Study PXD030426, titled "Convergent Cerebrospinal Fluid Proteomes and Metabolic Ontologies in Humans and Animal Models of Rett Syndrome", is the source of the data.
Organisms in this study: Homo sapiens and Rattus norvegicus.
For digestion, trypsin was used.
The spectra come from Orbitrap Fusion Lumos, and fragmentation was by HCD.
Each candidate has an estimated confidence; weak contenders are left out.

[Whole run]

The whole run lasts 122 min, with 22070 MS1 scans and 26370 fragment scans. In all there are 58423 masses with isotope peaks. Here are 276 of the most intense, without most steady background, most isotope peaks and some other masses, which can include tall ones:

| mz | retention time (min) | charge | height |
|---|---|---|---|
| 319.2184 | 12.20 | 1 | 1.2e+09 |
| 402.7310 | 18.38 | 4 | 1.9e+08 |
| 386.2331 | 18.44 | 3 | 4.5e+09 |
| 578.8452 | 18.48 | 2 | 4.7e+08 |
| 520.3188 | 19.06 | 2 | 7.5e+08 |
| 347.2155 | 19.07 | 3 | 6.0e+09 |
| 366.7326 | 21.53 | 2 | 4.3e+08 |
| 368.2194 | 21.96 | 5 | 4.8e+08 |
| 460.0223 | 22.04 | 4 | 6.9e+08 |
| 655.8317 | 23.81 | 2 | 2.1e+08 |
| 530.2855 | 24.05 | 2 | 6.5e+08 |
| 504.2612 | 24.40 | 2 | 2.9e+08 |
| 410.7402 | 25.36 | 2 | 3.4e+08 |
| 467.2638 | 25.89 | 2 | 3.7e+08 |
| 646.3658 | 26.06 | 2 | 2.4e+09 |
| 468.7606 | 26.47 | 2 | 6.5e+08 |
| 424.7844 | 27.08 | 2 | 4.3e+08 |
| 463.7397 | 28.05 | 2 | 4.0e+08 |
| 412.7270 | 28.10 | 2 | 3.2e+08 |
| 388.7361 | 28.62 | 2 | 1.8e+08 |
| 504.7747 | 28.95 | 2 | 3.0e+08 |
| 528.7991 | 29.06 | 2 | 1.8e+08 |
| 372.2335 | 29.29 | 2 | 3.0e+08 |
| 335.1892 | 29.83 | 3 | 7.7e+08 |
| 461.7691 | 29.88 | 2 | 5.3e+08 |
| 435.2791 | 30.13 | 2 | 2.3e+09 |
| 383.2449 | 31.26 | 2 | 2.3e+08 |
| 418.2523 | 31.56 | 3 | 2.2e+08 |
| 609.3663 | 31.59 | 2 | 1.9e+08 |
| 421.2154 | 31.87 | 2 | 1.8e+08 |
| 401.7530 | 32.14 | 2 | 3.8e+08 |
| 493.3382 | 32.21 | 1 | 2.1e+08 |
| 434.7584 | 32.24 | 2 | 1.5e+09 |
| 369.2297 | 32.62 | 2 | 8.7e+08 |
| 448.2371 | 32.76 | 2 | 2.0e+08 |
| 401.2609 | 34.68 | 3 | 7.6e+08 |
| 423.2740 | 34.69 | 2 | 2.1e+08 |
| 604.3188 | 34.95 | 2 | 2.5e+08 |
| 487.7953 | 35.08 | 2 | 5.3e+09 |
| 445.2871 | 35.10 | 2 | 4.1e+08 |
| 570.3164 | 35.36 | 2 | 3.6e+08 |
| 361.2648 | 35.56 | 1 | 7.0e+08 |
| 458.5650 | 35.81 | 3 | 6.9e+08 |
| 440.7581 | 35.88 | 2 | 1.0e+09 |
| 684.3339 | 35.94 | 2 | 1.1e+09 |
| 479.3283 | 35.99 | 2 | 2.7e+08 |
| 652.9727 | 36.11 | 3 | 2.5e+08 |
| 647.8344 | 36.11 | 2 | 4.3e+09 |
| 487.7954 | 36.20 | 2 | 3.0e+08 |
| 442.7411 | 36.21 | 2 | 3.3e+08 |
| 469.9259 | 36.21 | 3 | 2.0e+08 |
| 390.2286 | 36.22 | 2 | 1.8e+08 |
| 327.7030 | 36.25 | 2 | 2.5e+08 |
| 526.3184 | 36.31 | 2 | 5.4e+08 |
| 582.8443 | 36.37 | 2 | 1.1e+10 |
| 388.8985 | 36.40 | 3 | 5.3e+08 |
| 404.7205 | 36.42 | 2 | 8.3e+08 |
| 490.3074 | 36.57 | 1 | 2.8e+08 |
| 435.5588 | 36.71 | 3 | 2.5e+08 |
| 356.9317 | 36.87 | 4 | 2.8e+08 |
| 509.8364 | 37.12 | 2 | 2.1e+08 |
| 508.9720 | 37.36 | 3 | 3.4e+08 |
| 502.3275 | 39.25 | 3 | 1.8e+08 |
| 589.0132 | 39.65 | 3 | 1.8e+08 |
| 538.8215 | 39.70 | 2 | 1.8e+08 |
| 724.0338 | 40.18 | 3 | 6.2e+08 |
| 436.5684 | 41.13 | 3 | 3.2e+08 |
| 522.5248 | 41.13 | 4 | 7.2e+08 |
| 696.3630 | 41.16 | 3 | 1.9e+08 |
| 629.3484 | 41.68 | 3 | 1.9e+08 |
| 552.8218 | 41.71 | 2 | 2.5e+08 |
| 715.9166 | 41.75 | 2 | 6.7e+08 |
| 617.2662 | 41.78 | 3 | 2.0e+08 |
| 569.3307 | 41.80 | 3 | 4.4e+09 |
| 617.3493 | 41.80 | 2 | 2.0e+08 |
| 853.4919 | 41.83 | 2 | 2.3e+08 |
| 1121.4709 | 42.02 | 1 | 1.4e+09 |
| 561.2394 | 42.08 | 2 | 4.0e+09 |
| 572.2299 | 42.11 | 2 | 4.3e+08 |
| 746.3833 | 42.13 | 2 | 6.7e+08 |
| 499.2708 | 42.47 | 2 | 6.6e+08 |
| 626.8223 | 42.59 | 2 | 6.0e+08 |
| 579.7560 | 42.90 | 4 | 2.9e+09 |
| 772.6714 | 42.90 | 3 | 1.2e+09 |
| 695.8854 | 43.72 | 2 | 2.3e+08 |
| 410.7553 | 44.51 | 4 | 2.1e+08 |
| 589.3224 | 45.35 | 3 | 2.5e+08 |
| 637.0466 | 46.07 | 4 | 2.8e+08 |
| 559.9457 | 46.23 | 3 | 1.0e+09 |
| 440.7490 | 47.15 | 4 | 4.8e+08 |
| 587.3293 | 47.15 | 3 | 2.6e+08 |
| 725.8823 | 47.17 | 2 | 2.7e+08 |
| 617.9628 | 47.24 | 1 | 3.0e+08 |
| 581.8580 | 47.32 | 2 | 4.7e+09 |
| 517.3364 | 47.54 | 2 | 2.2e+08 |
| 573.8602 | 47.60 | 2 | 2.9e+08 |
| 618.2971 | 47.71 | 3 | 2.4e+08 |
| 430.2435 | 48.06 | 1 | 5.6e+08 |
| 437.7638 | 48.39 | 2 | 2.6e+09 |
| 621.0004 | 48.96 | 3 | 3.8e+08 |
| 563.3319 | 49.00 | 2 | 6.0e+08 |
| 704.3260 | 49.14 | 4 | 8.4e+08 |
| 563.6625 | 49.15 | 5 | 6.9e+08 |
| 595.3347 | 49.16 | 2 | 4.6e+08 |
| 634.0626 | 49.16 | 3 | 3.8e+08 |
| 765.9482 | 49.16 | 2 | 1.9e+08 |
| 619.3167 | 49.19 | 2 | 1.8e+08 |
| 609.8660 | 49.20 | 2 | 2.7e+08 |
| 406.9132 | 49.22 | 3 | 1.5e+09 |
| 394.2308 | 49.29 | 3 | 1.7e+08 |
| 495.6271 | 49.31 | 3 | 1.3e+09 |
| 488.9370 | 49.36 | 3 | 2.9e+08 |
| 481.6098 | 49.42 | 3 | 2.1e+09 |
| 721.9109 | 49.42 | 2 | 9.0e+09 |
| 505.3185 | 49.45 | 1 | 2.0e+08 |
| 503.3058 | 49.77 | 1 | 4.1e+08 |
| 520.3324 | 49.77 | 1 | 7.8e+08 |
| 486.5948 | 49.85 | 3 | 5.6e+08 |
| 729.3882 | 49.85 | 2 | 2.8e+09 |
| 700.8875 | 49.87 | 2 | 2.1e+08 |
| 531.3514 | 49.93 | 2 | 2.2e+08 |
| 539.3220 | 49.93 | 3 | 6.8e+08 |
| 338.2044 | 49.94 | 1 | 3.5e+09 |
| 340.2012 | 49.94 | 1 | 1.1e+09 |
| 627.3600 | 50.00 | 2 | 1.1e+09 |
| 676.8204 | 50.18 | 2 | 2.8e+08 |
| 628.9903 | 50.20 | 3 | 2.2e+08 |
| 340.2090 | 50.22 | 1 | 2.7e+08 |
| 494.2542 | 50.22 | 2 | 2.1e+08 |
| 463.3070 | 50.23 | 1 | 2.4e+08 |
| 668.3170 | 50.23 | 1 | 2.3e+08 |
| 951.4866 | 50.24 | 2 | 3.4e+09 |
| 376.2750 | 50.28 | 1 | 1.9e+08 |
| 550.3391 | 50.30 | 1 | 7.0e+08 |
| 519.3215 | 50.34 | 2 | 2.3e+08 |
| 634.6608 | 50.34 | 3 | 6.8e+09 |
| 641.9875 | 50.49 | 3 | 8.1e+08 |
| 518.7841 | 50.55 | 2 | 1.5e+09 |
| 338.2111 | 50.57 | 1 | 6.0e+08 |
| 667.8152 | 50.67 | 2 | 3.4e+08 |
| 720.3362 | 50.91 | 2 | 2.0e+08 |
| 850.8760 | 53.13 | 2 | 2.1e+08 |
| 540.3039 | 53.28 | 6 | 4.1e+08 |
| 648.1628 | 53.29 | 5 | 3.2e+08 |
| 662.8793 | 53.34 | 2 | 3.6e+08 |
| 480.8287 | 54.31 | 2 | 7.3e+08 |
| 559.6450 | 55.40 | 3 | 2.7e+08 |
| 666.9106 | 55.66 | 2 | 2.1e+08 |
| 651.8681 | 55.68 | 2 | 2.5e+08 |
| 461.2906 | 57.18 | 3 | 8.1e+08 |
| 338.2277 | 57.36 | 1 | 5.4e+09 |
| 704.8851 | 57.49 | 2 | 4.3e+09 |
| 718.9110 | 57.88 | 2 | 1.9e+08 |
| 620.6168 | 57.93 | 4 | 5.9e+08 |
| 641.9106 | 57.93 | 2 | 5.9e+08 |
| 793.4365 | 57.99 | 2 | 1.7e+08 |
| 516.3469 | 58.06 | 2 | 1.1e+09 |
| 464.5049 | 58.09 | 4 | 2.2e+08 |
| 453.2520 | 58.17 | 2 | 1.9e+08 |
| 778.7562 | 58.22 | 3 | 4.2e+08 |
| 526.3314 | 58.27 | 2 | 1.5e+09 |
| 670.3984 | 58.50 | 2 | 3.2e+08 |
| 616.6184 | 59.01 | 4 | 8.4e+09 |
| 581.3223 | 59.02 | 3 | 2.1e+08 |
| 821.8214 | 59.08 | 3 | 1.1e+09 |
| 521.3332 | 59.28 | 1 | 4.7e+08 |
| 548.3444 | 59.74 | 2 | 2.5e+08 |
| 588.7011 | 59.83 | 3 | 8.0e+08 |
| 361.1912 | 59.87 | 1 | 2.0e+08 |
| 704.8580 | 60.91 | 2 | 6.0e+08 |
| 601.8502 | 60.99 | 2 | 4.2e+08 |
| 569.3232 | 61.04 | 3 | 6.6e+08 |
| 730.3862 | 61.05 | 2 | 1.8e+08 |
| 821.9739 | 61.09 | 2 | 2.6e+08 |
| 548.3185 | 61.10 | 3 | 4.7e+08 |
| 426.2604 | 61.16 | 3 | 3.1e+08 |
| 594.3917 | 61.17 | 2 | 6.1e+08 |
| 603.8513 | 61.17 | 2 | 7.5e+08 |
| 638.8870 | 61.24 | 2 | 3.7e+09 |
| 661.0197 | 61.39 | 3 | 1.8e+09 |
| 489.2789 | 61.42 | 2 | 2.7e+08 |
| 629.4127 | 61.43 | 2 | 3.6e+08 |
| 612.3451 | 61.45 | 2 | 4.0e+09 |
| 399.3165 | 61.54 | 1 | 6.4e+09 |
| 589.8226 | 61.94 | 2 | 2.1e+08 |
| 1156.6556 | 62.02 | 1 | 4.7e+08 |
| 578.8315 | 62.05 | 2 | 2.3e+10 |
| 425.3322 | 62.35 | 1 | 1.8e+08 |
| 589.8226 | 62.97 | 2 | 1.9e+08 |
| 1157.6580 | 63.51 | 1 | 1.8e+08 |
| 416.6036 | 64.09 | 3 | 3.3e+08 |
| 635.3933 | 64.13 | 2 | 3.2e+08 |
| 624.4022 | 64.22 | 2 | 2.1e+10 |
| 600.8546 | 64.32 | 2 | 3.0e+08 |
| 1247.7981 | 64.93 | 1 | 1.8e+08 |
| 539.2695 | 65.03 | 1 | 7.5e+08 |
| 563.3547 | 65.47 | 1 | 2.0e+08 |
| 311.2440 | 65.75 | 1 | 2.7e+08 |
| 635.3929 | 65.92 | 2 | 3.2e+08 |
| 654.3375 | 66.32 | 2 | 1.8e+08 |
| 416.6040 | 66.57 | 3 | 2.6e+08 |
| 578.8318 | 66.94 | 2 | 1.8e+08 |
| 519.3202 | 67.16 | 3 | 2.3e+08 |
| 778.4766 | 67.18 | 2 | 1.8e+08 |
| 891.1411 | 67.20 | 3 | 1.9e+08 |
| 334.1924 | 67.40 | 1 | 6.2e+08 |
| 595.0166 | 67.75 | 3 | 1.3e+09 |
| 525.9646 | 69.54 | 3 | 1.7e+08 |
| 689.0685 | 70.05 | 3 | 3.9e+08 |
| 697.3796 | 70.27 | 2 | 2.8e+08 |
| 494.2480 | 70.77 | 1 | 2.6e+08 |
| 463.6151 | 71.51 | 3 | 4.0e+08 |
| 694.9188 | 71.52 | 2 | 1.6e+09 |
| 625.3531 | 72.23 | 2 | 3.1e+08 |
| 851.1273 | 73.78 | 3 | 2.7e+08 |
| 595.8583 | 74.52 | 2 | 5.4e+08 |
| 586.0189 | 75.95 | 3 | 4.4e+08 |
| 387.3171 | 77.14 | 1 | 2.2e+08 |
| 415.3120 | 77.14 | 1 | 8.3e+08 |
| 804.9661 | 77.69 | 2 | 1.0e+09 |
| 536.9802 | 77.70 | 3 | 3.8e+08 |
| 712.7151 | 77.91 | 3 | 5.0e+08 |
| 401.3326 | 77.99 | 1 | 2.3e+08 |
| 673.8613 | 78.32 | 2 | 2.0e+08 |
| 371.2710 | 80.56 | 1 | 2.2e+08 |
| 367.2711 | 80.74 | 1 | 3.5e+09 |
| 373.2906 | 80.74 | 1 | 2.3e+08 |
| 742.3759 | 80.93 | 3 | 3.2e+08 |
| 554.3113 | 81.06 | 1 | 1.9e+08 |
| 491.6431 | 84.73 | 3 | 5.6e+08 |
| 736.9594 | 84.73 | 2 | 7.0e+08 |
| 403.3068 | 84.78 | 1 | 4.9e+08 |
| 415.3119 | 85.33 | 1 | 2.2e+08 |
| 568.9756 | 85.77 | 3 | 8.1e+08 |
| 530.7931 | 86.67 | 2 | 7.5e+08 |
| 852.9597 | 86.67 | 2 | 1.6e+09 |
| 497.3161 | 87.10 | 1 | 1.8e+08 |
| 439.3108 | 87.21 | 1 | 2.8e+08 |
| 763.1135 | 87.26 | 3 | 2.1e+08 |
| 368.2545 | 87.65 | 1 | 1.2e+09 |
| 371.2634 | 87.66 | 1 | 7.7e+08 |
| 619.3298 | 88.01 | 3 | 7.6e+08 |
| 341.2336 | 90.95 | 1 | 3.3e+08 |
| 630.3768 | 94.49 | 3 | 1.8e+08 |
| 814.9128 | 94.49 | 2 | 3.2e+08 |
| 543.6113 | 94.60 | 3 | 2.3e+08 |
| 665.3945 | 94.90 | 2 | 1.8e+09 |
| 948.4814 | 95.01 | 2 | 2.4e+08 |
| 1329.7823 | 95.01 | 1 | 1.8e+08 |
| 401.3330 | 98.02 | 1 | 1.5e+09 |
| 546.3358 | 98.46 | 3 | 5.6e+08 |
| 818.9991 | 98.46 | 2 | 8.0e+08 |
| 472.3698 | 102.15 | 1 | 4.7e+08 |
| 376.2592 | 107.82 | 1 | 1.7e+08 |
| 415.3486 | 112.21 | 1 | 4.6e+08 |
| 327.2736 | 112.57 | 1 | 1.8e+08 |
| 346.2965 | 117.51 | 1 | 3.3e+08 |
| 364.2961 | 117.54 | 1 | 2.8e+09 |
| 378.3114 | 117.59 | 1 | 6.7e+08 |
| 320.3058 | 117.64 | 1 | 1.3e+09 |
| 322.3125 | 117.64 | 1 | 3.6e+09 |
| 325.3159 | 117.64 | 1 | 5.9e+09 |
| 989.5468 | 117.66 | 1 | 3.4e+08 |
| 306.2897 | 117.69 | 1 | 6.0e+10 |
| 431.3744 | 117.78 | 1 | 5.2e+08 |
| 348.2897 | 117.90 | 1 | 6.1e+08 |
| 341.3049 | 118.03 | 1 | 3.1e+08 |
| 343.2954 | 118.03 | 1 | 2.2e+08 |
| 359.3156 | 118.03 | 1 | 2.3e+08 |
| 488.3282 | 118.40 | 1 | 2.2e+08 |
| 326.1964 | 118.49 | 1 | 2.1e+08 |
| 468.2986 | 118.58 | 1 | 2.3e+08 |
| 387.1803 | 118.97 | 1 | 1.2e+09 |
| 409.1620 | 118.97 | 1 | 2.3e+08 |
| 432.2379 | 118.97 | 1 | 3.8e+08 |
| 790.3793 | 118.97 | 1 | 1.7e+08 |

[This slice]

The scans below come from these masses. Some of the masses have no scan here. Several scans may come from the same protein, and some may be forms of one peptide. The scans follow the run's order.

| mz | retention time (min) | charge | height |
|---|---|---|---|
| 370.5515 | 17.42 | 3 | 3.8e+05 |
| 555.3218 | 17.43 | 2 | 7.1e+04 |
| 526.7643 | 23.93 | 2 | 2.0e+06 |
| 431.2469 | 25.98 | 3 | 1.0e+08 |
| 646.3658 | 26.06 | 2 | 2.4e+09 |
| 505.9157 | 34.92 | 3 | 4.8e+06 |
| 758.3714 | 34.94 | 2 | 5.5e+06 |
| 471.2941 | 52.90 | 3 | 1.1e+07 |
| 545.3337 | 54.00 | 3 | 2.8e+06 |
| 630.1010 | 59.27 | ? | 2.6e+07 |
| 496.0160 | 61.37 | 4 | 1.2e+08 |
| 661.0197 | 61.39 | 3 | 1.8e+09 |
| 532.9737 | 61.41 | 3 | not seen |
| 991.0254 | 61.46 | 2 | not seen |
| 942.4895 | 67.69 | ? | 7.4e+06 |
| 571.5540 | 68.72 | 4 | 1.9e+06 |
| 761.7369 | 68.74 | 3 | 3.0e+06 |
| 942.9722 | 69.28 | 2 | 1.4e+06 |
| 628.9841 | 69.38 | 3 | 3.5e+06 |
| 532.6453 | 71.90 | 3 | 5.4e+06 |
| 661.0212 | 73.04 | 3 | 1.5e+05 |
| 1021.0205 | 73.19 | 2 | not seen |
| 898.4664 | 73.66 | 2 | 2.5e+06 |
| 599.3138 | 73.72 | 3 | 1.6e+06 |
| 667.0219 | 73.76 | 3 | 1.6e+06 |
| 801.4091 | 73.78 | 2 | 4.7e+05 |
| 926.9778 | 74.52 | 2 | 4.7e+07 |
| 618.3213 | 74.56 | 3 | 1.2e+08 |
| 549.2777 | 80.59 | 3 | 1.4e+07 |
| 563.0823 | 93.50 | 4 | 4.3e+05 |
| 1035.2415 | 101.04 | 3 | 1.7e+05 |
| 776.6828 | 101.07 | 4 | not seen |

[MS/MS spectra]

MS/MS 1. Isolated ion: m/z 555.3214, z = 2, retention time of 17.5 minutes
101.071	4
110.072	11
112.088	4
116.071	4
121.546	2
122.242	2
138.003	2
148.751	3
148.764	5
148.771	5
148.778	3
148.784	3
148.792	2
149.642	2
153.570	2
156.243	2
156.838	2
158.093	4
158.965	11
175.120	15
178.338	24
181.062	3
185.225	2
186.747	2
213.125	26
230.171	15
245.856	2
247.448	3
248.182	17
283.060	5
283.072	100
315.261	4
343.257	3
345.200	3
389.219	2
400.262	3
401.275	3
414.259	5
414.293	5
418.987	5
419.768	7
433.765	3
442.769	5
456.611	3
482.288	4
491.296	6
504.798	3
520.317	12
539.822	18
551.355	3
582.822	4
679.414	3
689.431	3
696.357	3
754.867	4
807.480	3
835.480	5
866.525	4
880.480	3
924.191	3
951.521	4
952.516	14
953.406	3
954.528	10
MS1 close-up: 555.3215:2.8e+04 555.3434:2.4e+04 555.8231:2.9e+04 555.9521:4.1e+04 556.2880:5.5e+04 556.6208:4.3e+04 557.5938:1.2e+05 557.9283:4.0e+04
Matched peaks:
101.071: imm Q
110.072: imm H
112.088: imm R-NH3
158.093: y1-NH3
175.120: y1
230.171: intact tag
315.261: a1
343.257: b1
414.293: b2
551.355: b3
679.414: b4
696.357: y5
807.480: b5
Peptide matches:
* (tmt)-LAHQQQR (confidence 0.85)

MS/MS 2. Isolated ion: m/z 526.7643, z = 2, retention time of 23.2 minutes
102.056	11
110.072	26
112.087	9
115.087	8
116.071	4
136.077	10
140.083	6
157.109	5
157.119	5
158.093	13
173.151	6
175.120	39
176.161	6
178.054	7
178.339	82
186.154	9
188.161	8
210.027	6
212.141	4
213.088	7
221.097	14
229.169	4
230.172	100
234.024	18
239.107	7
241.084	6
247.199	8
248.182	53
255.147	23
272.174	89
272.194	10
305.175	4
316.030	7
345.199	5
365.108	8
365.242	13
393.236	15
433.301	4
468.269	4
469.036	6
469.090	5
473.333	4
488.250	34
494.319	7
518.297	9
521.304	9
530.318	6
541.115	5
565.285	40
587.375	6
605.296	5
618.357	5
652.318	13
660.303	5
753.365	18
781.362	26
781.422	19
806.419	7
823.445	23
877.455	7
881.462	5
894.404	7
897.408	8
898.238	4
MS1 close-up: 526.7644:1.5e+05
Matched peaks:
102.056: imm E
112.087: imm R-NH3
136.077: imm Y
157.109: y1-H2O
158.093: y1-NH3
175.120: y1
230.172: intact tag
255.147: y2-NH3
272.174: y2
365.242: a1
393.236: b1
488.250: y4
565.285: b3
652.318: b4
660.303: y6
753.365: a5
781.362: b5
Peptide matches:
* (tmt)-YGN(deam)SEPR (confidence 0.98)

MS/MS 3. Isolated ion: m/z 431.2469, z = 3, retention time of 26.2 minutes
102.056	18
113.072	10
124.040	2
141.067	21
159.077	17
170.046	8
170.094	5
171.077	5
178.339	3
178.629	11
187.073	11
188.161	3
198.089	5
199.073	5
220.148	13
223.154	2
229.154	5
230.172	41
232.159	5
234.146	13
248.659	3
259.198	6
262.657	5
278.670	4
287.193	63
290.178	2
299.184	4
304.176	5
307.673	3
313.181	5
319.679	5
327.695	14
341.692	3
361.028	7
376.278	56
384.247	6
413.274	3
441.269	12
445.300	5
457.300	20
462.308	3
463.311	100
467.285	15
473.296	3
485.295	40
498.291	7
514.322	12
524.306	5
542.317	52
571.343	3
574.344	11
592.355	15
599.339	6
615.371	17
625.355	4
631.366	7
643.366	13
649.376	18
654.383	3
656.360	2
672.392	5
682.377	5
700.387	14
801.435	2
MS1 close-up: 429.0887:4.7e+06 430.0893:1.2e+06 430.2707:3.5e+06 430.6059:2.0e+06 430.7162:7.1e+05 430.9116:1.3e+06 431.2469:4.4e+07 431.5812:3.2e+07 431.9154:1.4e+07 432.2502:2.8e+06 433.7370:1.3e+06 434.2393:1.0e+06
Matched peaks:
102.056: imm E
141.067: int(TG-H2O)
159.077: int(TG)
187.073: int(GE)
223.154: y2-H2O^2+
230.172: intact tag
232.159: y2^2+
259.198: a1
287.193: b1
376.278: y1
384.247: b2
445.300: y2-H2O
457.300: a3
463.311: y2
467.285: b3-H2O
485.295: b3
514.322: a4
524.306: b4-H2O
542.317: b4
574.344: y3-H2O
592.355: y3
615.371: a5
625.355: b5-H2O
631.366: y4-H2O
643.366: b5
649.376: y4
672.392: a6
682.377: b6-H2O
700.387: b6
Peptide matches:
* (tmt)-GPTGTGESK(tmt) (confidence 0.99)

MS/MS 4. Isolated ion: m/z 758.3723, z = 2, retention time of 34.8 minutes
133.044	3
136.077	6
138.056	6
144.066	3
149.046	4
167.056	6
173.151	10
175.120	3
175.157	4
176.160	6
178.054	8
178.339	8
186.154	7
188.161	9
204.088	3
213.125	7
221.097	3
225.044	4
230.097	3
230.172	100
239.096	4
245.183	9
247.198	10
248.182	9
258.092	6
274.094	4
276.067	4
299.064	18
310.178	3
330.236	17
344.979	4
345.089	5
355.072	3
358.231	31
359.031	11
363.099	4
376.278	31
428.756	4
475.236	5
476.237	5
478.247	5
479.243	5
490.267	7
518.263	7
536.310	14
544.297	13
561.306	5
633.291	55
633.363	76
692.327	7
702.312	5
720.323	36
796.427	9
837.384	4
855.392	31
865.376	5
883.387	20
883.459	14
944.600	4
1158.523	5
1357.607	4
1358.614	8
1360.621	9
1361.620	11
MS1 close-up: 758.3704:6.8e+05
Matched peaks:
133.044: imm C(cam)
136.077: imm Y
230.097: int(PC(cam)-CO)
230.172: intact tag
258.092: int(PC(cam))
276.067: int(C(cam)D)
330.236: a1
345.089: int(C(cam)DS-H2O)
358.231: b1
363.099: int(C(cam)DS)
376.278: y1
490.267: a2
518.263: b2
536.310: y2
633.291: b3
633.363: y3
692.327: a4
702.312: b4-H2O
720.323: b4
796.427: y4
855.392: a5
865.376: b5-H2O
883.387: b5
883.459: y5
1158.523: y7
Peptide matches:
* (tmt)-QC(cam)DSYPC(cam)K(tmt) (confidence 0.99)

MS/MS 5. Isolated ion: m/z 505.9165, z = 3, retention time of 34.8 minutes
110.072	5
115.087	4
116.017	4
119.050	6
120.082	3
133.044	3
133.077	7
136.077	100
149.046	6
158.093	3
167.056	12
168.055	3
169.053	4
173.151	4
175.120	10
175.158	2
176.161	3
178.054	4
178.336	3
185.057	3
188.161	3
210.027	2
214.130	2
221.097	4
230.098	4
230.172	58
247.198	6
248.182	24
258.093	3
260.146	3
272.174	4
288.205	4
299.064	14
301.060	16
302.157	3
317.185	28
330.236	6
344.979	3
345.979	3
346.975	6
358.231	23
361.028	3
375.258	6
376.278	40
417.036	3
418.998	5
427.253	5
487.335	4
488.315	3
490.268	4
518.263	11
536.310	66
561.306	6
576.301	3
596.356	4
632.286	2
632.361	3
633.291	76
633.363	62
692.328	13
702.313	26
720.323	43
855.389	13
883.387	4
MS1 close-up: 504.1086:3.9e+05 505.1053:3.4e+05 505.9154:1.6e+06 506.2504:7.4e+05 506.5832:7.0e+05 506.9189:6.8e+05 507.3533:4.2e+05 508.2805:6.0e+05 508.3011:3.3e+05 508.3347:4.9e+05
The same neutral mass as scan 4, in a different charge state and at about the same time. Recurring here: scan 4's b1, b2, b3, b4, b5, y1, y2 and y3.
Matched peaks:
133.044: imm C(cam)
136.077: imm Y
230.098: int(PC(cam)-CO)
230.172: intact tag
258.093: int(PC(cam))
260.146: y2-NH3^2+
317.185: y3^2+
330.236: a1
358.231: b1
376.278: y1
490.268: a2
518.263: b2
536.310: y2
633.291: b3
633.363: y3
692.328: a4
702.313: b4-H2O
720.323: b4
855.389: a5
883.387: b5
Peptide matches:
* (tmt)-QC(cam)DSYPC(cam)K(tmt) (confidence 0.99)

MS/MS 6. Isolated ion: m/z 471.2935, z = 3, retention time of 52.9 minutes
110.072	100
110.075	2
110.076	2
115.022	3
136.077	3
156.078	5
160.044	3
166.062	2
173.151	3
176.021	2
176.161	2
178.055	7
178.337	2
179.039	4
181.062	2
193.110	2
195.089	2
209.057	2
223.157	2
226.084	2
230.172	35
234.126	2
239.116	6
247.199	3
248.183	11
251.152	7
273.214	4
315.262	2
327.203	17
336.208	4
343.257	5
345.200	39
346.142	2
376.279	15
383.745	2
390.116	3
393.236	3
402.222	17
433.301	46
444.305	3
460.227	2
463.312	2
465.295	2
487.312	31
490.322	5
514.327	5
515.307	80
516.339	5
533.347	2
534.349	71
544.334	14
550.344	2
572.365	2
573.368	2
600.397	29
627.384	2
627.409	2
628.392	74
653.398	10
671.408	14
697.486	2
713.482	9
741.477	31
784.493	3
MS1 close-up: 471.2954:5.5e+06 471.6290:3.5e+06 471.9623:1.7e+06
Matched peaks:
110.072: imm H
223.157: int(LH-CO)
230.172: intact tag
239.116: int(HT)
251.152: int(LH)
327.203: y4-H2O^2+
336.208: y4^2+
345.200: b1
376.279: y1
383.745: y5-H2O^2+
402.222: b2
433.301: y2
465.295: precursor-H2O^3+
487.312: a3
515.307: b3
516.339: y3-H2O
534.349: y3
600.397: a4
628.392: b4
653.398: y4-H2O
671.408: y4
713.482: a5
741.477: b5
784.493: y5
Peptide matches:
* (tmt)-N(deam)GLILHTGK(tmt) (confidence 0.99)

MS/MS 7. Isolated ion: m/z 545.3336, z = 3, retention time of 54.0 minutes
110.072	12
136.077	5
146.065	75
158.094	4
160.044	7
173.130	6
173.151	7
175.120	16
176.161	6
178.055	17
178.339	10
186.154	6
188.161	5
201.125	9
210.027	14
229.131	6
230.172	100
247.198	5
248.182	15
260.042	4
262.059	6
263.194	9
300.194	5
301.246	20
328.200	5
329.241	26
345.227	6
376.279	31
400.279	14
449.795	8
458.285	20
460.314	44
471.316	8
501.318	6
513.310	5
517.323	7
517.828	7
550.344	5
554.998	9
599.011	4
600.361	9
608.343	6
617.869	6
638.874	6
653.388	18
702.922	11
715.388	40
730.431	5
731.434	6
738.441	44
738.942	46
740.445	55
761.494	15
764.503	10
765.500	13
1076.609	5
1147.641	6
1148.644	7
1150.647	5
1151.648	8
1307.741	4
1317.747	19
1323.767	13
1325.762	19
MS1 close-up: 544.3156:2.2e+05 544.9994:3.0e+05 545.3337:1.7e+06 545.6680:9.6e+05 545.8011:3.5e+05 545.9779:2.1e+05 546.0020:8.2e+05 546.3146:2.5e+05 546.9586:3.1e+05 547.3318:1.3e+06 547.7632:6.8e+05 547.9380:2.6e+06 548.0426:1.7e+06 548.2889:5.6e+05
Matched peaks:
230.172: intact tag
301.246: a1
329.241: b1
376.279: y1
400.279: b2
460.314: y3^2+
471.316: b3
517.828: y4^2+
600.361: b4
617.869: y6^2+
653.388: y7^2+
715.388: b5
Peptide matches:
* (tmt)-VAAEDWK(tmt)K(tmt) (confidence 0.99)

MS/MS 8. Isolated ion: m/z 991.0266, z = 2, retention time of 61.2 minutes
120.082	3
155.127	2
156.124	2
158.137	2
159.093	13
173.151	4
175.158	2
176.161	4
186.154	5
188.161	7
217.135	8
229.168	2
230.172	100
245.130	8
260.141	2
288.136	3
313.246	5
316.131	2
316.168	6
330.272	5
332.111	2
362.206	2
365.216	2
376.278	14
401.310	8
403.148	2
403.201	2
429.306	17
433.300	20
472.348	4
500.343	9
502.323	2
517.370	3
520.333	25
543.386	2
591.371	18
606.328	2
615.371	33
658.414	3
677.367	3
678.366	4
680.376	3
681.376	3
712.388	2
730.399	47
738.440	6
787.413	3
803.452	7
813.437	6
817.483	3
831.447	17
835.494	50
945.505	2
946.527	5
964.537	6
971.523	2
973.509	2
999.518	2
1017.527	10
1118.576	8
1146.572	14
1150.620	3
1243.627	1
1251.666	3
Matched peaks:
120.082: imm F
159.093: imm W
217.135: int(PF-CO)
230.172: intact tag
245.130: int(PF)
260.141: int(TW-CO)
288.136: int(TW)
316.131: int(WE)
316.168: int(PFA)
330.272: a1
332.111: int(DDT)
376.278: y1
401.310: a2
403.148: int(ADDT)
403.201: int(PFAS)
429.306: b2
433.300: y2
472.348: a3
500.343: b3
502.323: y3-H2O
520.333: y3
591.371: y4
615.371: b4
712.388: b5-H2O
730.399: b5
738.440: y5
803.452: a6
813.437: b6-H2O
817.483: y6-H2O
831.447: b6
835.494: y6
946.527: y7-H2O
964.537: y7
999.518: b7-H2O
1017.527: b7
1118.576: a8
1146.572: b8
1150.620: y8
1243.627: b9
1251.666: y9
Peptide matches:
* K(tmt)AADDTWEPFASGK(tmt) (confidence 0.99)

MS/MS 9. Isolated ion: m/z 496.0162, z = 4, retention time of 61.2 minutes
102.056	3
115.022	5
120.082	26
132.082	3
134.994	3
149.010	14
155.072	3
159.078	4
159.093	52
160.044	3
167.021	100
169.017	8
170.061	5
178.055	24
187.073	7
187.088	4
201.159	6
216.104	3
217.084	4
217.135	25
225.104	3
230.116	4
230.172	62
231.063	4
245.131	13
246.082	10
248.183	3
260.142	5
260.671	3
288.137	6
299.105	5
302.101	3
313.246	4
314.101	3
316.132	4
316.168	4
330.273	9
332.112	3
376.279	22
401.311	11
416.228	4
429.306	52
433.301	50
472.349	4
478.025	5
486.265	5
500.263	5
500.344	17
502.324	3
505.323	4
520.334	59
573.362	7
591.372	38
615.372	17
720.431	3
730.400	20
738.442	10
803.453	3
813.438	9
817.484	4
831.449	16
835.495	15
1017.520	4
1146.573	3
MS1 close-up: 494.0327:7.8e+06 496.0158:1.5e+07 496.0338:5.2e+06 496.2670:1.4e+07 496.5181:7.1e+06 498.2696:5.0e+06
Same neutral mass as scan 8, at another charge and at about the same time. Recurring here: scan 8's b7, b8, y1, y2, y3, y4, y5 and y6.
Matched peaks:
102.056: imm E
120.082: imm F
159.078: int(AS)
159.093: imm W
187.073: int(AD)
217.084: int(DT)
217.135: int(PF-CO)
230.172: intact tag
231.063: int(DD)
245.131: int(PF)
260.142: int(TW-CO)
260.671: y3^2+
288.137: int(TW)
302.101: int(ADD)
314.101: int(DDT-H2O)
316.132: int(WE)
316.168: int(PFA)
330.273: a1
332.112: int(DDT)
376.279: y1
401.311: a2
416.228: b6^2+
429.306: b2
433.301: y2
472.349: a3
500.263: b7-H2O^2+
500.344: b3
502.324: y3-H2O
520.334: y3
573.362: y4-H2O
591.372: y4
615.372: b4
720.431: y5-H2O
730.400: b5
738.442: y5
803.453: a6
813.438: b6-H2O
817.484: y6-H2O
831.449: b6
835.495: y6
1017.520: b7
1146.573: b8
Peptide matches:
* K(tmt)AADDTWEPFASGK(tmt) (confidence 0.98)

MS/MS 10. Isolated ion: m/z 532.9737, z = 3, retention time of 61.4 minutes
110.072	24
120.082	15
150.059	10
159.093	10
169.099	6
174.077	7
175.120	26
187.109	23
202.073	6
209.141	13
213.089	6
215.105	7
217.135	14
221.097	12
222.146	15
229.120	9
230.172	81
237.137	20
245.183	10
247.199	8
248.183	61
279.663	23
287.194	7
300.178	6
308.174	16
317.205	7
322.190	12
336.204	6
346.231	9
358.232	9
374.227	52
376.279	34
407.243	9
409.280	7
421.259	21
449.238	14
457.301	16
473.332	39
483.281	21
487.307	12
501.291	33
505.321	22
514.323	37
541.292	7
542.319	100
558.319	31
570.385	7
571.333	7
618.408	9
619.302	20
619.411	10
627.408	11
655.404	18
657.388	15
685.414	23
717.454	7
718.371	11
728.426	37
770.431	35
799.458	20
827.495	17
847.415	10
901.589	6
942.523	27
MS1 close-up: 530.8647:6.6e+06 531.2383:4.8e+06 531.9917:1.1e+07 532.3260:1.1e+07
Matched peaks:
110.072: imm H
120.082: imm F
175.120: y1
230.172: intact tag
279.663: y4^2+
287.194: b1
308.174: int(AVH)
322.190: y2
336.204: int(VHV)
346.231: a2
374.227: b2
407.243: int(VAVH)
421.259: y3
514.323: a4
541.292: y4-NH3
542.319: b4
558.319: y4
627.408: a5
655.404: b5
657.388: y5
728.426: y6
770.431: b6
827.495: y7
942.523: y8
Peptide matches:
* (tmt)-GSPAIN(deam)VAVHVFR (confidence 0.99)

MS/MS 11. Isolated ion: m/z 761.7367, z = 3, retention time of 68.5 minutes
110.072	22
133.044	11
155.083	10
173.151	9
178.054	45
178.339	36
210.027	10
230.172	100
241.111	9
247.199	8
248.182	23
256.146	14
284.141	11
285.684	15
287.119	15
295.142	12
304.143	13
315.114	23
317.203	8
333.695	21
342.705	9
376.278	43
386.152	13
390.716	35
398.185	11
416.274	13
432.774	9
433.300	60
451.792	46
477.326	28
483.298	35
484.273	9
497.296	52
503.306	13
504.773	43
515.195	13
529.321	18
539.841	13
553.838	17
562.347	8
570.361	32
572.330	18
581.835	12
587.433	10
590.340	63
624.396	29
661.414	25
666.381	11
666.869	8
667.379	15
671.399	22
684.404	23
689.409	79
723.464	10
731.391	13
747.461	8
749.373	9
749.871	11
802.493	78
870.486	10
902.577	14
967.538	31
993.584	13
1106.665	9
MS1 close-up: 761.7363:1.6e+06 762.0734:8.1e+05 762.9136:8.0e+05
Matched peaks:
110.072: imm H
133.044: imm C(cam)
230.172: intact tag
285.684: y3^2+
315.114: int(PGC(cam))
317.203: b1
342.705: y4^2+
376.278: y1
386.152: int(PGC(cam)A)
398.185: int(PWN)
416.274: b2
433.300: y2
484.273: y6^2+
503.306: b3
515.195: int(PGC(cam)AE)
562.347: a4
570.361: y3
572.330: b4-H2O
590.340: b4
661.414: a5
667.379: y4-NH3
671.399: b5-H2O
684.404: y4
689.409: b5
802.493: b6
870.486: y5
967.538: y6
Peptide matches:
* (tmt)-SVSSVLPGC(cam)AEPWNHGK(tmt) (confidence 0.99)

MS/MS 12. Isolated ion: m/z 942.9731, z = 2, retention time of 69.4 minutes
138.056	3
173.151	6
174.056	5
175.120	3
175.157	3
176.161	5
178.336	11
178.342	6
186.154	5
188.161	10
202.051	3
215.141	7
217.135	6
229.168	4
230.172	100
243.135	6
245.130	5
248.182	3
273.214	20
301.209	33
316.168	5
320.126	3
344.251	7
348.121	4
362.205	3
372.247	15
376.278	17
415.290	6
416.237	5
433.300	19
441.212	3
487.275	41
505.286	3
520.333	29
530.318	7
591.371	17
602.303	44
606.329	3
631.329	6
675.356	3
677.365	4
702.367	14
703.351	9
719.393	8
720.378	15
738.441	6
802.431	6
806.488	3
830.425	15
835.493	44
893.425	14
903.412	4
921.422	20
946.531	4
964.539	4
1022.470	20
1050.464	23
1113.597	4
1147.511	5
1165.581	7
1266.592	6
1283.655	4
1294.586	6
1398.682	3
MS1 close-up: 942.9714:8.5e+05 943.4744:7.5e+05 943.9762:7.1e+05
Relative to scan 9, the neutral mass is about 96.10 Da lighter. The peaks in common include that scan's y1, y2, y3, y4, y5 and y6. Moved by the same mass: scan 9's b7 to 921.422 (b6 here), b8 to 1050.464 (b7 here).
Matched peaks:
217.135: int(PF-CO)
230.172: intact tag
245.130: int(PF)
273.214: a1
301.209: b1
316.168: int(PFA)
320.126: int(TW(diox))
344.251: a2
348.121: int(W(diox)E)
372.247: b2
376.278: y1
415.290: y2-H2O
433.300: y2
487.275: b3
520.333: y3
591.371: y4
602.303: b4
675.356: a5
703.351: b5
738.441: y5
835.493: y6
893.425: a6
903.412: b6-H2O
921.422: b6
946.531: y7-H2O
964.539: y7
1022.470: a7
1050.464: b7
1147.511: b8
1165.581: y8-NH3
1266.592: a9
1283.655: y9
1294.586: b9
1398.682: y10
Peptide matches:
* (tmt)-AADDTW(diox)EPFASGK(tmt) (confidence 0.90)

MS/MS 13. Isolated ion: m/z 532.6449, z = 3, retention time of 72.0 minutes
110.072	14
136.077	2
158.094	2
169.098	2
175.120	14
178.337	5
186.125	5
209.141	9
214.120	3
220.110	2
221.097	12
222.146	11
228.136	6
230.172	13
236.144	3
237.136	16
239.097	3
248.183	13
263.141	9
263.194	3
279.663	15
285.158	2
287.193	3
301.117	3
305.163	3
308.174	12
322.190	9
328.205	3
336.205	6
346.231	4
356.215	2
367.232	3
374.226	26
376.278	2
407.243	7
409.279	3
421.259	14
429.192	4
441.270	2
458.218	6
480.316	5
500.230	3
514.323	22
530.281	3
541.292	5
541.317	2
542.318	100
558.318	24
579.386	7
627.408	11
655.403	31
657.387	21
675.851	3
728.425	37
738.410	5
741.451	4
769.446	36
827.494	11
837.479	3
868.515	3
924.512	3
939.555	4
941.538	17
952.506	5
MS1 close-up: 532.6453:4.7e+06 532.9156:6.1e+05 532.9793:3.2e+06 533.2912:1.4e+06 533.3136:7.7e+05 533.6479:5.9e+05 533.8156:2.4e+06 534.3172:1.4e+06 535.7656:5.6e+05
Compared with scan 10, the neutral mass is about 0.99 Da lighter. Shared peaks include scan 10's y1, y2, y3, y4, y4^2+, y5, y6 and y7. Shifted by that mass: that scan's b6 to 769.446, y8 to 941.538.
Matched peaks:
110.072: imm H
158.094: y1-NH3
169.098: int(PA)
175.120: y1
186.125: int(NV-CO)
209.141: int(VH-CO)
214.120: int(NV)
228.136: int(IN)
230.172: intact tag
237.136: int(VH)
279.663: y4^2+
285.158: int(NVA)
287.193: b1
305.163: y2-NH3
308.174: int(AVH)
322.190: y2
336.205: int(VHV)
346.231: a2
356.215: b2-H2O
374.226: b2
407.243: int(VAVH)
421.259: y3
514.323: a4
541.292: y4-NH3
542.318: b4
558.318: y4
627.408: a5
655.403: b5
657.387: y5
728.425: y6
741.451: a6
769.446: b6
827.494: y7
868.515: b7
924.512: y8-NH3
939.555: b8
941.538: y8
Peptide matches:
* (tmt)-GSPAINVAVHVFR (confidence 0.99)

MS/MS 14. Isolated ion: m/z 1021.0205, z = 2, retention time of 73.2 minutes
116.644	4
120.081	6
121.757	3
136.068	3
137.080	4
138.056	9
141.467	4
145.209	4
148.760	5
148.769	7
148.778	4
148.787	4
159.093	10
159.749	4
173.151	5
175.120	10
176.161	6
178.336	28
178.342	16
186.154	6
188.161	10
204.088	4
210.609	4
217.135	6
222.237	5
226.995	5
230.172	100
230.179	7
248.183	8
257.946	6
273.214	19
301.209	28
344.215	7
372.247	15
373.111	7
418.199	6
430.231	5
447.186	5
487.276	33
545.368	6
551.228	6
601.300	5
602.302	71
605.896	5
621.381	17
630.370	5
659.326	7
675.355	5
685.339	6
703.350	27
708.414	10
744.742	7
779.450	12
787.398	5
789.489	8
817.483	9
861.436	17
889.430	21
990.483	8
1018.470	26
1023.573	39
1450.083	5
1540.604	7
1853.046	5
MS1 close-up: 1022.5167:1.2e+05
Compared with scan 12, the neutral mass is about 156.09 Da heavier. Shared peaks include scan 12's b1, b2, b3, b4 and b5.
Matched peaks:
120.081: imm F
159.093: imm W
230.172: intact tag
273.214: a1
301.209: b1
372.247: b2
487.276: b3
602.302: b4
621.381: y4
675.355: a5
685.339: b5-H2O
703.350: b5
708.414: y5
779.450: y6
817.483: int(PFASGK(tmt))
861.436: a6
889.430: b6
990.483: a7
1018.470: b7
1023.573: y8
Peptide matches:
* (tmt)-AADDTWEPFASGK(tmt)TS (confidence 0.99)

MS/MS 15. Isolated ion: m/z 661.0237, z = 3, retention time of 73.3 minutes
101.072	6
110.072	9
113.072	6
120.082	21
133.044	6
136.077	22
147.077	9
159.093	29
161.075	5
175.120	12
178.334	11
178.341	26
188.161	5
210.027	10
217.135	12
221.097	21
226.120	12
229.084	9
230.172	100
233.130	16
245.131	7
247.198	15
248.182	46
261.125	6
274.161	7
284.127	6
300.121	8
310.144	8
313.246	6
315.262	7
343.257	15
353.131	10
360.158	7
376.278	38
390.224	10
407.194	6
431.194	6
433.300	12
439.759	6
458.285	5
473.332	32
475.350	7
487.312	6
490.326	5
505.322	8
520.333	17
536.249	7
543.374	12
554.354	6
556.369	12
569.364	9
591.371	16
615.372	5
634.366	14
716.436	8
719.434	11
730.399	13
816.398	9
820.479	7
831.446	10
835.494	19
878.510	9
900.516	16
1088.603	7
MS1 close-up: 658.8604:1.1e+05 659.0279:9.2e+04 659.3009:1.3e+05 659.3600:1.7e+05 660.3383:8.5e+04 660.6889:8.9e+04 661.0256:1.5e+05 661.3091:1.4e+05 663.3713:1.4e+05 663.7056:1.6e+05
Same neutral mass as scan 8, in a different charge state, but 12 min later. Recurring here: scan 8's b4, b5, b6, y1, y2, y3, y4 and y6.
Matched peaks:
120.082: imm F
159.093: imm W
230.172: intact tag
376.278: y1
433.300: y2
520.333: y3
591.371: y4
615.372: b4
730.399: b5
831.446: b6
835.494: y6
Peptide matches:
* K(tmt)AADDTWEPFASGK(tmt) (confidence 0.80)
* (tmt)-KAADDTWEPFASGK(tmt) (confidence 0.10)

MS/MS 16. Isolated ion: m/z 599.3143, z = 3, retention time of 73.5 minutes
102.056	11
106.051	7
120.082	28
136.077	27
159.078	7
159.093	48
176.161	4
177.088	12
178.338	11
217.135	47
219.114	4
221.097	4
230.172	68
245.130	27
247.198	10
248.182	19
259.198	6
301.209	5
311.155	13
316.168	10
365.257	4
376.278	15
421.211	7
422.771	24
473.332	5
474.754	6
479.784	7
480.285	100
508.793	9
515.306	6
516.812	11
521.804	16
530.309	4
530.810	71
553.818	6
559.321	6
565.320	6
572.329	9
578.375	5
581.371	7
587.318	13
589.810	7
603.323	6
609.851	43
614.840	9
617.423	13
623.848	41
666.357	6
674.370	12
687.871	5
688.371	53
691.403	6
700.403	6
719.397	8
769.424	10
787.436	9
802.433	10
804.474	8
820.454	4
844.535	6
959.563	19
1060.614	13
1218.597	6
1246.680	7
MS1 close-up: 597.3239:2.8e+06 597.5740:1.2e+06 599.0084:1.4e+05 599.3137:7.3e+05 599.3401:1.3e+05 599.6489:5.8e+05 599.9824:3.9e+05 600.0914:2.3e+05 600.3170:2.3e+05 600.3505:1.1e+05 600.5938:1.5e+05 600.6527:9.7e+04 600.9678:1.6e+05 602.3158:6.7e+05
Matched peaks:
102.056: imm E
106.051: y1
120.082: imm F
159.078: y2-H2O
159.093: imm W
177.088: y2
217.135: int(PF-CO)
219.114: int(FA)
230.172: intact tag
245.130: int(PF)
316.168: int(PFA)
365.257: b3^2+
421.211: y4
422.771: b4^2+
480.285: b5^2+
521.804: b6-H2O^2+
530.810: b6^2+
614.840: b7-H2O^2+
623.848: b7^2+
688.371: b8^2+
844.535: b4
959.563: b5
1060.614: b6
1246.680: b7
Peptide matches:
* (tmt)-K(tmt)AADDTWEPFAS (confidence 0.99)

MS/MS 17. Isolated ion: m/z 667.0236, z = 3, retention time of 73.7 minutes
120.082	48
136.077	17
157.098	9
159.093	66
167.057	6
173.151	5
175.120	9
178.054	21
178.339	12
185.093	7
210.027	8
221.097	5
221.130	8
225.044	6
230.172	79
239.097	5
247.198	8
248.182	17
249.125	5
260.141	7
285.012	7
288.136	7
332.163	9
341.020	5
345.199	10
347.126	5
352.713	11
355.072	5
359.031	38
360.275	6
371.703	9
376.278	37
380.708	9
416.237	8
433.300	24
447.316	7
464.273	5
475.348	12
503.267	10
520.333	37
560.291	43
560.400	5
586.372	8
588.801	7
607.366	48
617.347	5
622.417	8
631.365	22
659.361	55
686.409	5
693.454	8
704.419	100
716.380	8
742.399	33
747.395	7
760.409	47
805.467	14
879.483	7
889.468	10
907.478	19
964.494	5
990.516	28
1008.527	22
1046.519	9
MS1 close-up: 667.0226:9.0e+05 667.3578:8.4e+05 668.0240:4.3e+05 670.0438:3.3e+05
Matched peaks:
120.082: imm F
157.098: int(GV)
159.093: imm W
185.093: int(PS)
221.130: int(TF-CO)
230.172: intact tag
249.125: int(TF)
260.141: int(TW-CO)
288.136: int(TW)
345.199: b1
352.713: y5^2+
376.278: y1
416.237: b2
433.300: y2
503.267: b3
520.333: y3
560.291: b4
607.366: y4
631.365: a5
659.361: b5
686.409: y5-H2O
704.419: y5
742.399: b6-H2O
760.409: b6
805.467: y6
879.483: a7
889.468: b7-H2O
907.478: b7
990.516: b8-H2O
1008.527: b8
Peptide matches:
* (tmt)-DASGVTFTWTPSSGK(tmt) (confidence 0.99)

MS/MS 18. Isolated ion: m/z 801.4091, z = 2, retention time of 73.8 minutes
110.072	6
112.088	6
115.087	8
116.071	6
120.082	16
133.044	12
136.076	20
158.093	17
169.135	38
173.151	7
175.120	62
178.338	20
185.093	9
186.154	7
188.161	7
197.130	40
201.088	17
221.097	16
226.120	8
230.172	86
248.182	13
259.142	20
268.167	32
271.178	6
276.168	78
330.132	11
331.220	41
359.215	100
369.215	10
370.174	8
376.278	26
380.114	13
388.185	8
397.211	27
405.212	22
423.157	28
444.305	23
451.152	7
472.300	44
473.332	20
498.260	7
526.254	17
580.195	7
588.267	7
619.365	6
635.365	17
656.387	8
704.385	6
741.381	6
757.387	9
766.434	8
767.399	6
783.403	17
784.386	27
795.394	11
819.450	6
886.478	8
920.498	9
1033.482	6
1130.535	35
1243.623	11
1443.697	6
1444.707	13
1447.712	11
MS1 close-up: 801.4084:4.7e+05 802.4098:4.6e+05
Matched peaks:
112.088: imm R-NH3
120.082: imm F
133.044: imm C(cam)
136.076: imm Y
158.093: y1-NH3
175.120: y1
230.172: intact tag
271.178: y2-NH3
331.220: a1
359.215: b1
444.305: a2
472.300: b2
656.387: b4
819.450: b5
920.498: b6
1033.482: y8
1130.535: y9
1243.623: y10
Peptide matches:
* (tmt)-EIPSYTFSC(cam)IR (confidence 0.90)

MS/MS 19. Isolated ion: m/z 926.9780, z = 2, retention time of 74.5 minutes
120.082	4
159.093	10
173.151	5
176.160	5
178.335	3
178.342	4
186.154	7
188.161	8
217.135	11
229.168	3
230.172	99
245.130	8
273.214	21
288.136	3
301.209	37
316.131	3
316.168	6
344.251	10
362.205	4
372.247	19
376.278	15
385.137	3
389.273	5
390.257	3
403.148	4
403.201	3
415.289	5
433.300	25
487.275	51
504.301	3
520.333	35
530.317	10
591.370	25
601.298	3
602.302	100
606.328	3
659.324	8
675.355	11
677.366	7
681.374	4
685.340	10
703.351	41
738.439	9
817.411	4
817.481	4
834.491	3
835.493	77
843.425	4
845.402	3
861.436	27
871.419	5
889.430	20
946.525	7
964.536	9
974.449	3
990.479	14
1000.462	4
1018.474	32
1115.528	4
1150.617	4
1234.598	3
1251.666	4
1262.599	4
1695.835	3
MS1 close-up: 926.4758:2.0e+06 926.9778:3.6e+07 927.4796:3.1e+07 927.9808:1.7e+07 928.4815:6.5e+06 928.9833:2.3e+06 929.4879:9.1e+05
Compared with scan 12, the neutral mass is about 31.99 Da lighter. Shared peaks include that scan's b5, y1, y2, y3, y4, y5, y6 and y7. Moved by the same mass: scan 12's b6 to 889.430, b7 to 1018.474, b8 to 1115.528, b9 to 1262.599, y9 to 1251.666.
Matched peaks:
120.082: imm F
159.093: imm W
217.135: int(PF-CO)
230.172: intact tag
245.130: int(PF)
273.214: a1
288.136: int(TW)
301.209: b1
316.131: int(WE)
316.168: int(PFA)
344.251: a2
372.247: b2
376.278: y1
403.148: int(ADDT)
403.201: int(PFAS)
415.289: y2-H2O
433.300: y2
487.275: b3
520.333: y3
591.370: y4
602.302: b4
675.355: a5
685.340: b5-H2O
703.351: b5
738.439: y5
817.481: y6-H2O
835.493: y6
861.436: a6
871.419: b6-H2O
889.430: b6
946.525: y7-H2O
964.536: y7
990.479: a7
1000.462: b7-H2O
1018.474: b7
1115.528: b8
1150.617: y8
1234.598: a9
1251.666: y9
1262.599: b9
Peptide matches:
* (tmt)-AADDTWEPFASGK(tmt) (confidence 0.99)

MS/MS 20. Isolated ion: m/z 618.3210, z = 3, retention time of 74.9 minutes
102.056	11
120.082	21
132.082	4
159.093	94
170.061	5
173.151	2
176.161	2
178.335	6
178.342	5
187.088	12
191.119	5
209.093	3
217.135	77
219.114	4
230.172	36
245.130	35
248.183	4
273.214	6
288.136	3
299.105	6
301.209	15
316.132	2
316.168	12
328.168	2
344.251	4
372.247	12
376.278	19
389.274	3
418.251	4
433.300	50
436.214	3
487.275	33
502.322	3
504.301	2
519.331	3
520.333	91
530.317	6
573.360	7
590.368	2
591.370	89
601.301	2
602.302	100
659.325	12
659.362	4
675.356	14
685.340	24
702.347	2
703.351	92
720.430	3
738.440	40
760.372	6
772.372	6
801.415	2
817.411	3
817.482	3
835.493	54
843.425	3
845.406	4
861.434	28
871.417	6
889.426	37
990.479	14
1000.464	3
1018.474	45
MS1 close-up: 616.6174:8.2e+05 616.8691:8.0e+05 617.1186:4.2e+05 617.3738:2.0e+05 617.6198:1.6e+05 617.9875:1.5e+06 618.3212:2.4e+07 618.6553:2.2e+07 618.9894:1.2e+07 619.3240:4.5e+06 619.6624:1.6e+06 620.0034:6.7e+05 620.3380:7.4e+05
The same neutral mass as scan 19, at another charge and at about the same time. Recurring here: scan 19's b6, b7, y1, y2, y3, y4, y5 and y6.
Matched peaks:
102.056: imm E
120.082: imm F
159.093: imm W
191.119: int(FA-CO)
217.135: int(PF-CO)
219.114: int(FA)
230.172: intact tag
245.130: int(PF)
273.214: a1
288.136: int(TW)
301.209: b1
316.132: int(WE)
316.168: int(PFA)
344.251: a2
372.247: b2
376.278: y1
418.251: y6^2+
433.300: y2
487.275: b3
502.322: y3-H2O
520.333: y3
573.360: y4-H2O
591.370: y4
602.302: b4
675.356: a5
685.340: b5-H2O
703.351: b5
720.430: y5-H2O
738.440: y5
817.482: y6-H2O
835.493: y6
861.434: a6
871.417: b6-H2O
889.426: b6
990.479: a7
1000.464: b7-H2O
1018.474: b7
Peptide matches:
* (tmt)-AADDTWEPFASGK(tmt) (confidence 0.99)

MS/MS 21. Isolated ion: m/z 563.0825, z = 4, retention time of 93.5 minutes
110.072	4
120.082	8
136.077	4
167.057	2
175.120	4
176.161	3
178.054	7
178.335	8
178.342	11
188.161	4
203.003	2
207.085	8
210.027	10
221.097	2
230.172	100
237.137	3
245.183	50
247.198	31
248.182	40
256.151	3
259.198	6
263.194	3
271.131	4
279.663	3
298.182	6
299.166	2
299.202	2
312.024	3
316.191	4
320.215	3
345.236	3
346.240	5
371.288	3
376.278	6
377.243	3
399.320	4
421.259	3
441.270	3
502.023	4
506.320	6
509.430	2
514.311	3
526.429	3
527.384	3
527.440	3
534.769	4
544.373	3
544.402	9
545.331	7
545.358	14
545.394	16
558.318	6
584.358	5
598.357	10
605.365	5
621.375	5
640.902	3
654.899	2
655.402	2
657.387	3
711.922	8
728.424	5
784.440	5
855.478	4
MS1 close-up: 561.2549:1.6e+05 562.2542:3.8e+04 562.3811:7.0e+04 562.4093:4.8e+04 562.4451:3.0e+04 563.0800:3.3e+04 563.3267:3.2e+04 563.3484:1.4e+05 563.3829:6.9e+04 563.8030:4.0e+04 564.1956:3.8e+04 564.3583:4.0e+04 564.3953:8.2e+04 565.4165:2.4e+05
Compared with scan 13, the neutral mass is about 653.39 Da heavier. Recurring here: that scan's y1, y3, y4, y4^2+, y5 and y6.
Matched peaks:
110.072: imm H
120.082: imm F
175.120: y1
230.172: intact tag
279.663: y4^2+
421.259: y3
514.311: b8^2+
558.318: y4
598.357: b10^2+
654.899: b11^2+
655.402: b11^2+ M+1
657.387: y5
711.922: b12^2+
728.424: y6
Peptide matches:
* (tmt)-VLDAVRGSPAINVAVHVFR (confidence 0.90)

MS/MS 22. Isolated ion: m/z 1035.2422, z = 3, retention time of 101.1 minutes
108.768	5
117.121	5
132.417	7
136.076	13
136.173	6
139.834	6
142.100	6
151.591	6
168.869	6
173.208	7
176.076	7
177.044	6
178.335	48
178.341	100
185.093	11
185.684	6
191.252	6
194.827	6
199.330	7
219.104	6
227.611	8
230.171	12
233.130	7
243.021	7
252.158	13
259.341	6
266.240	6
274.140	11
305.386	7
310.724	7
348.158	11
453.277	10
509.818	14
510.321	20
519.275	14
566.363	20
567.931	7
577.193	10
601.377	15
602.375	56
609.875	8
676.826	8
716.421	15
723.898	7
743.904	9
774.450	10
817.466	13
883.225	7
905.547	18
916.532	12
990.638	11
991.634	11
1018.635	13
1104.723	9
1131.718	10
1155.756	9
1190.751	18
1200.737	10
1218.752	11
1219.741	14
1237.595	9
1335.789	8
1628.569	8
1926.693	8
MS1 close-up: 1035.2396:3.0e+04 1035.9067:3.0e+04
Matched peaks:
136.076: imm Y
230.171: intact tag
274.140: int(TTA)
348.158: int(SPY)
453.277: b6^2+
509.818: b7^2+
566.363: b8^2+
602.375: y3
609.875: b9^2+
716.421: y4
774.450: b12-H2O^2+
817.466: y5
905.547: b6
916.532: y6
990.638: a7
991.634: a7 M+1
1018.635: b7
1131.718: b8
1190.751: a9
1200.737: b9-H2O
1218.752: b9
Peptide matches:
* (tmt)-RYTIAALLSPYSYSTTAVVTNPK(tmt)E (confidence 0.90)

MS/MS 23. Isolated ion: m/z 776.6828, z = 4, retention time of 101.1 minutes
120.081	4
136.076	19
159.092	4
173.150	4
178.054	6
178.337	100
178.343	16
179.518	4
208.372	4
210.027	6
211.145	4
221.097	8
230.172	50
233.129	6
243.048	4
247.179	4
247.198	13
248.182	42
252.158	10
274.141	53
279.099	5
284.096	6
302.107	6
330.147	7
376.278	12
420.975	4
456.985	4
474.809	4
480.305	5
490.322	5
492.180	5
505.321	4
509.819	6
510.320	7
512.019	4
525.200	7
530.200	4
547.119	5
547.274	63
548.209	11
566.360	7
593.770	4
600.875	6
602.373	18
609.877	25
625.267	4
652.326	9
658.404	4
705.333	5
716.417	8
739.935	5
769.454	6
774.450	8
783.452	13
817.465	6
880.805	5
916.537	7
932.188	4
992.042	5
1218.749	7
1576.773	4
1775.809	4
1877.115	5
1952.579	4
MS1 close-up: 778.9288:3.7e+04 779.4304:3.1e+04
Same neutral mass as scan 22, at another charge and at about the same time. Shared peaks include that scan's b7^2+, b8^2+, b9, b9^2+, y3, y4, y5 and y6.
Matched peaks:
136.076: imm Y
230.172: intact tag
505.321: y2
509.819: b7^2+
510.320: b7^2+ M+1
566.360: b8^2+
600.875: b9-H2O^2+
602.373: y3
609.877: b9^2+
658.404: b10^2+
716.417: y4
739.935: b11^2+
774.450: b12-H2O^2+
783.452: b12^2+
817.465: y5
916.537: y6
1218.749: b9
Peptide matches:
* (tmt)-RYTIAALLSPYSYSTTAVVTNPK(tmt)E (confidence 0.90)

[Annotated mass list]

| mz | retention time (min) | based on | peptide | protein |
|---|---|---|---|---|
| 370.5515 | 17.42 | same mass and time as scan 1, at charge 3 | (tmt)-LAHQQQR | ECM2 |
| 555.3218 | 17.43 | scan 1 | (tmt)-LAHQQQR | ECM2 |
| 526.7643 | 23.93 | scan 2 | (tmt)-YGN(deam)SEPR | NRXN3 |
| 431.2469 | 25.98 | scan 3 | (tmt)-GPTGTGESK(tmt) | TTR |
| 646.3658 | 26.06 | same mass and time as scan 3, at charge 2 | (tmt)-GPTGTGESK(tmt) | TTR |
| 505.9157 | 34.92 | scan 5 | (tmt)-QC(cam)DSYPC(cam)K(tmt) | NRXN3 |
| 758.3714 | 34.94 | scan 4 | (tmt)-QC(cam)DSYPC(cam)K(tmt) | NRXN3 |
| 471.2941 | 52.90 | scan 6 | (tmt)-N(deam)GLILHTGK(tmt) | NRXN3 |
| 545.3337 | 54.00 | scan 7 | (tmt)-VAAEDWK(tmt)K(tmt) | IGHA1 (or a close relative) |
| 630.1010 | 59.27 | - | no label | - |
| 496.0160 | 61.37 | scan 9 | K(tmt)AADDTWEPFASGK(tmt) | TTR |
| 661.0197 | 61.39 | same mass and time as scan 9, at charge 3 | K(tmt)AADDTWEPFASGK(tmt) | TTR |
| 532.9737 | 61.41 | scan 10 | (tmt)-GSPAIN(deam)VAVHVFR | TTR |
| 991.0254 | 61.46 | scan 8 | K(tmt)AADDTWEPFASGK(tmt) | TTR |
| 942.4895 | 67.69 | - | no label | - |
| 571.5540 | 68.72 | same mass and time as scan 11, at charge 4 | (tmt)-SVSSVLPGC(cam)AEPWNHGK(tmt) | IGHA1 |
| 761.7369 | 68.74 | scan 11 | (tmt)-SVSSVLPGC(cam)AEPWNHGK(tmt) | IGHA1 |
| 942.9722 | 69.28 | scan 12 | (tmt)-AADDTW(diox)EPFASGK(tmt) | TTR |
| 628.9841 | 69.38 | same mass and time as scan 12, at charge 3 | (tmt)-AADDTW(diox)EPFASGK(tmt) | TTR |
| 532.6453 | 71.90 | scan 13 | (tmt)-GSPAINVAVHVFR | TTR |
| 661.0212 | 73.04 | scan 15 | K(tmt)AADDTWEPFASGK(tmt) (site uncertain) | TTR |
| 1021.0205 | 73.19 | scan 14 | (tmt)-AADDTWEPFASGK(tmt)TS | TTR |
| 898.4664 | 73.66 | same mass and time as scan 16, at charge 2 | (tmt)-K(tmt)AADDTWEPFAS | TTR |
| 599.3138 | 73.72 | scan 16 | (tmt)-K(tmt)AADDTWEPFAS | TTR |
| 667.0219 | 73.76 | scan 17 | (tmt)-DASGVTFTWTPSSGK(tmt) | IGHA1 |
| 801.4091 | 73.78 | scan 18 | (tmt)-EIPSYTFSC(cam)IR | ECM2 |
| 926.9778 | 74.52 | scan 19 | (tmt)-AADDTWEPFASGK(tmt) | TTR |
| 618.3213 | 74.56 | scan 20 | (tmt)-AADDTWEPFASGK(tmt) | TTR |
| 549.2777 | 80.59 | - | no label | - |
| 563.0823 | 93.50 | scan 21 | (tmt)-VLDAVRGSPAINVAVHVFR | TTR |
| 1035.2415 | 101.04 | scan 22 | (tmt)-RYTIAALLSPYSYSTTAVVTNPK(tmt)E | TTR |
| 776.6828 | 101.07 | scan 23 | (tmt)-RYTIAALLSPYSYSTTAVVTNPK(tmt)E | TTR |

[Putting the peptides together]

- Scans 1 and 18: 2 peptides of Extracellular matrix protein 2 (ECM2, O94769, Homo sapiens). These scans cover residues 260-266 and 676-686 of its 699 residues.
- Scans 2, 4, 5 and 6: 3 peptides of Neurexin-3 (NRXN3, Q9Y4C0, Homo sapiens). These scans cover residues 181-187, 293-301 and 646-653 of its 1643 residues.
- Scans 3, 8, 9, 10, 12, 13, 14, 15, 16, 19, 20, 21, 22 and 23: 8 peptides of Transthyretin (TTR, P02766, Homo sapiens). These scans cover residues 21-29, 36-70 and 124-147 of its 147 residues.
- Scans 7, 11 and 17: 3 peptides of Immunoglobulin heavy constant alpha 1 (IGHA1, P01876, Homo sapiens). These scans cover residues 154-168, 184-200 and 300-307 of its 398 residues. 1 of the peptides could also come from a close relative.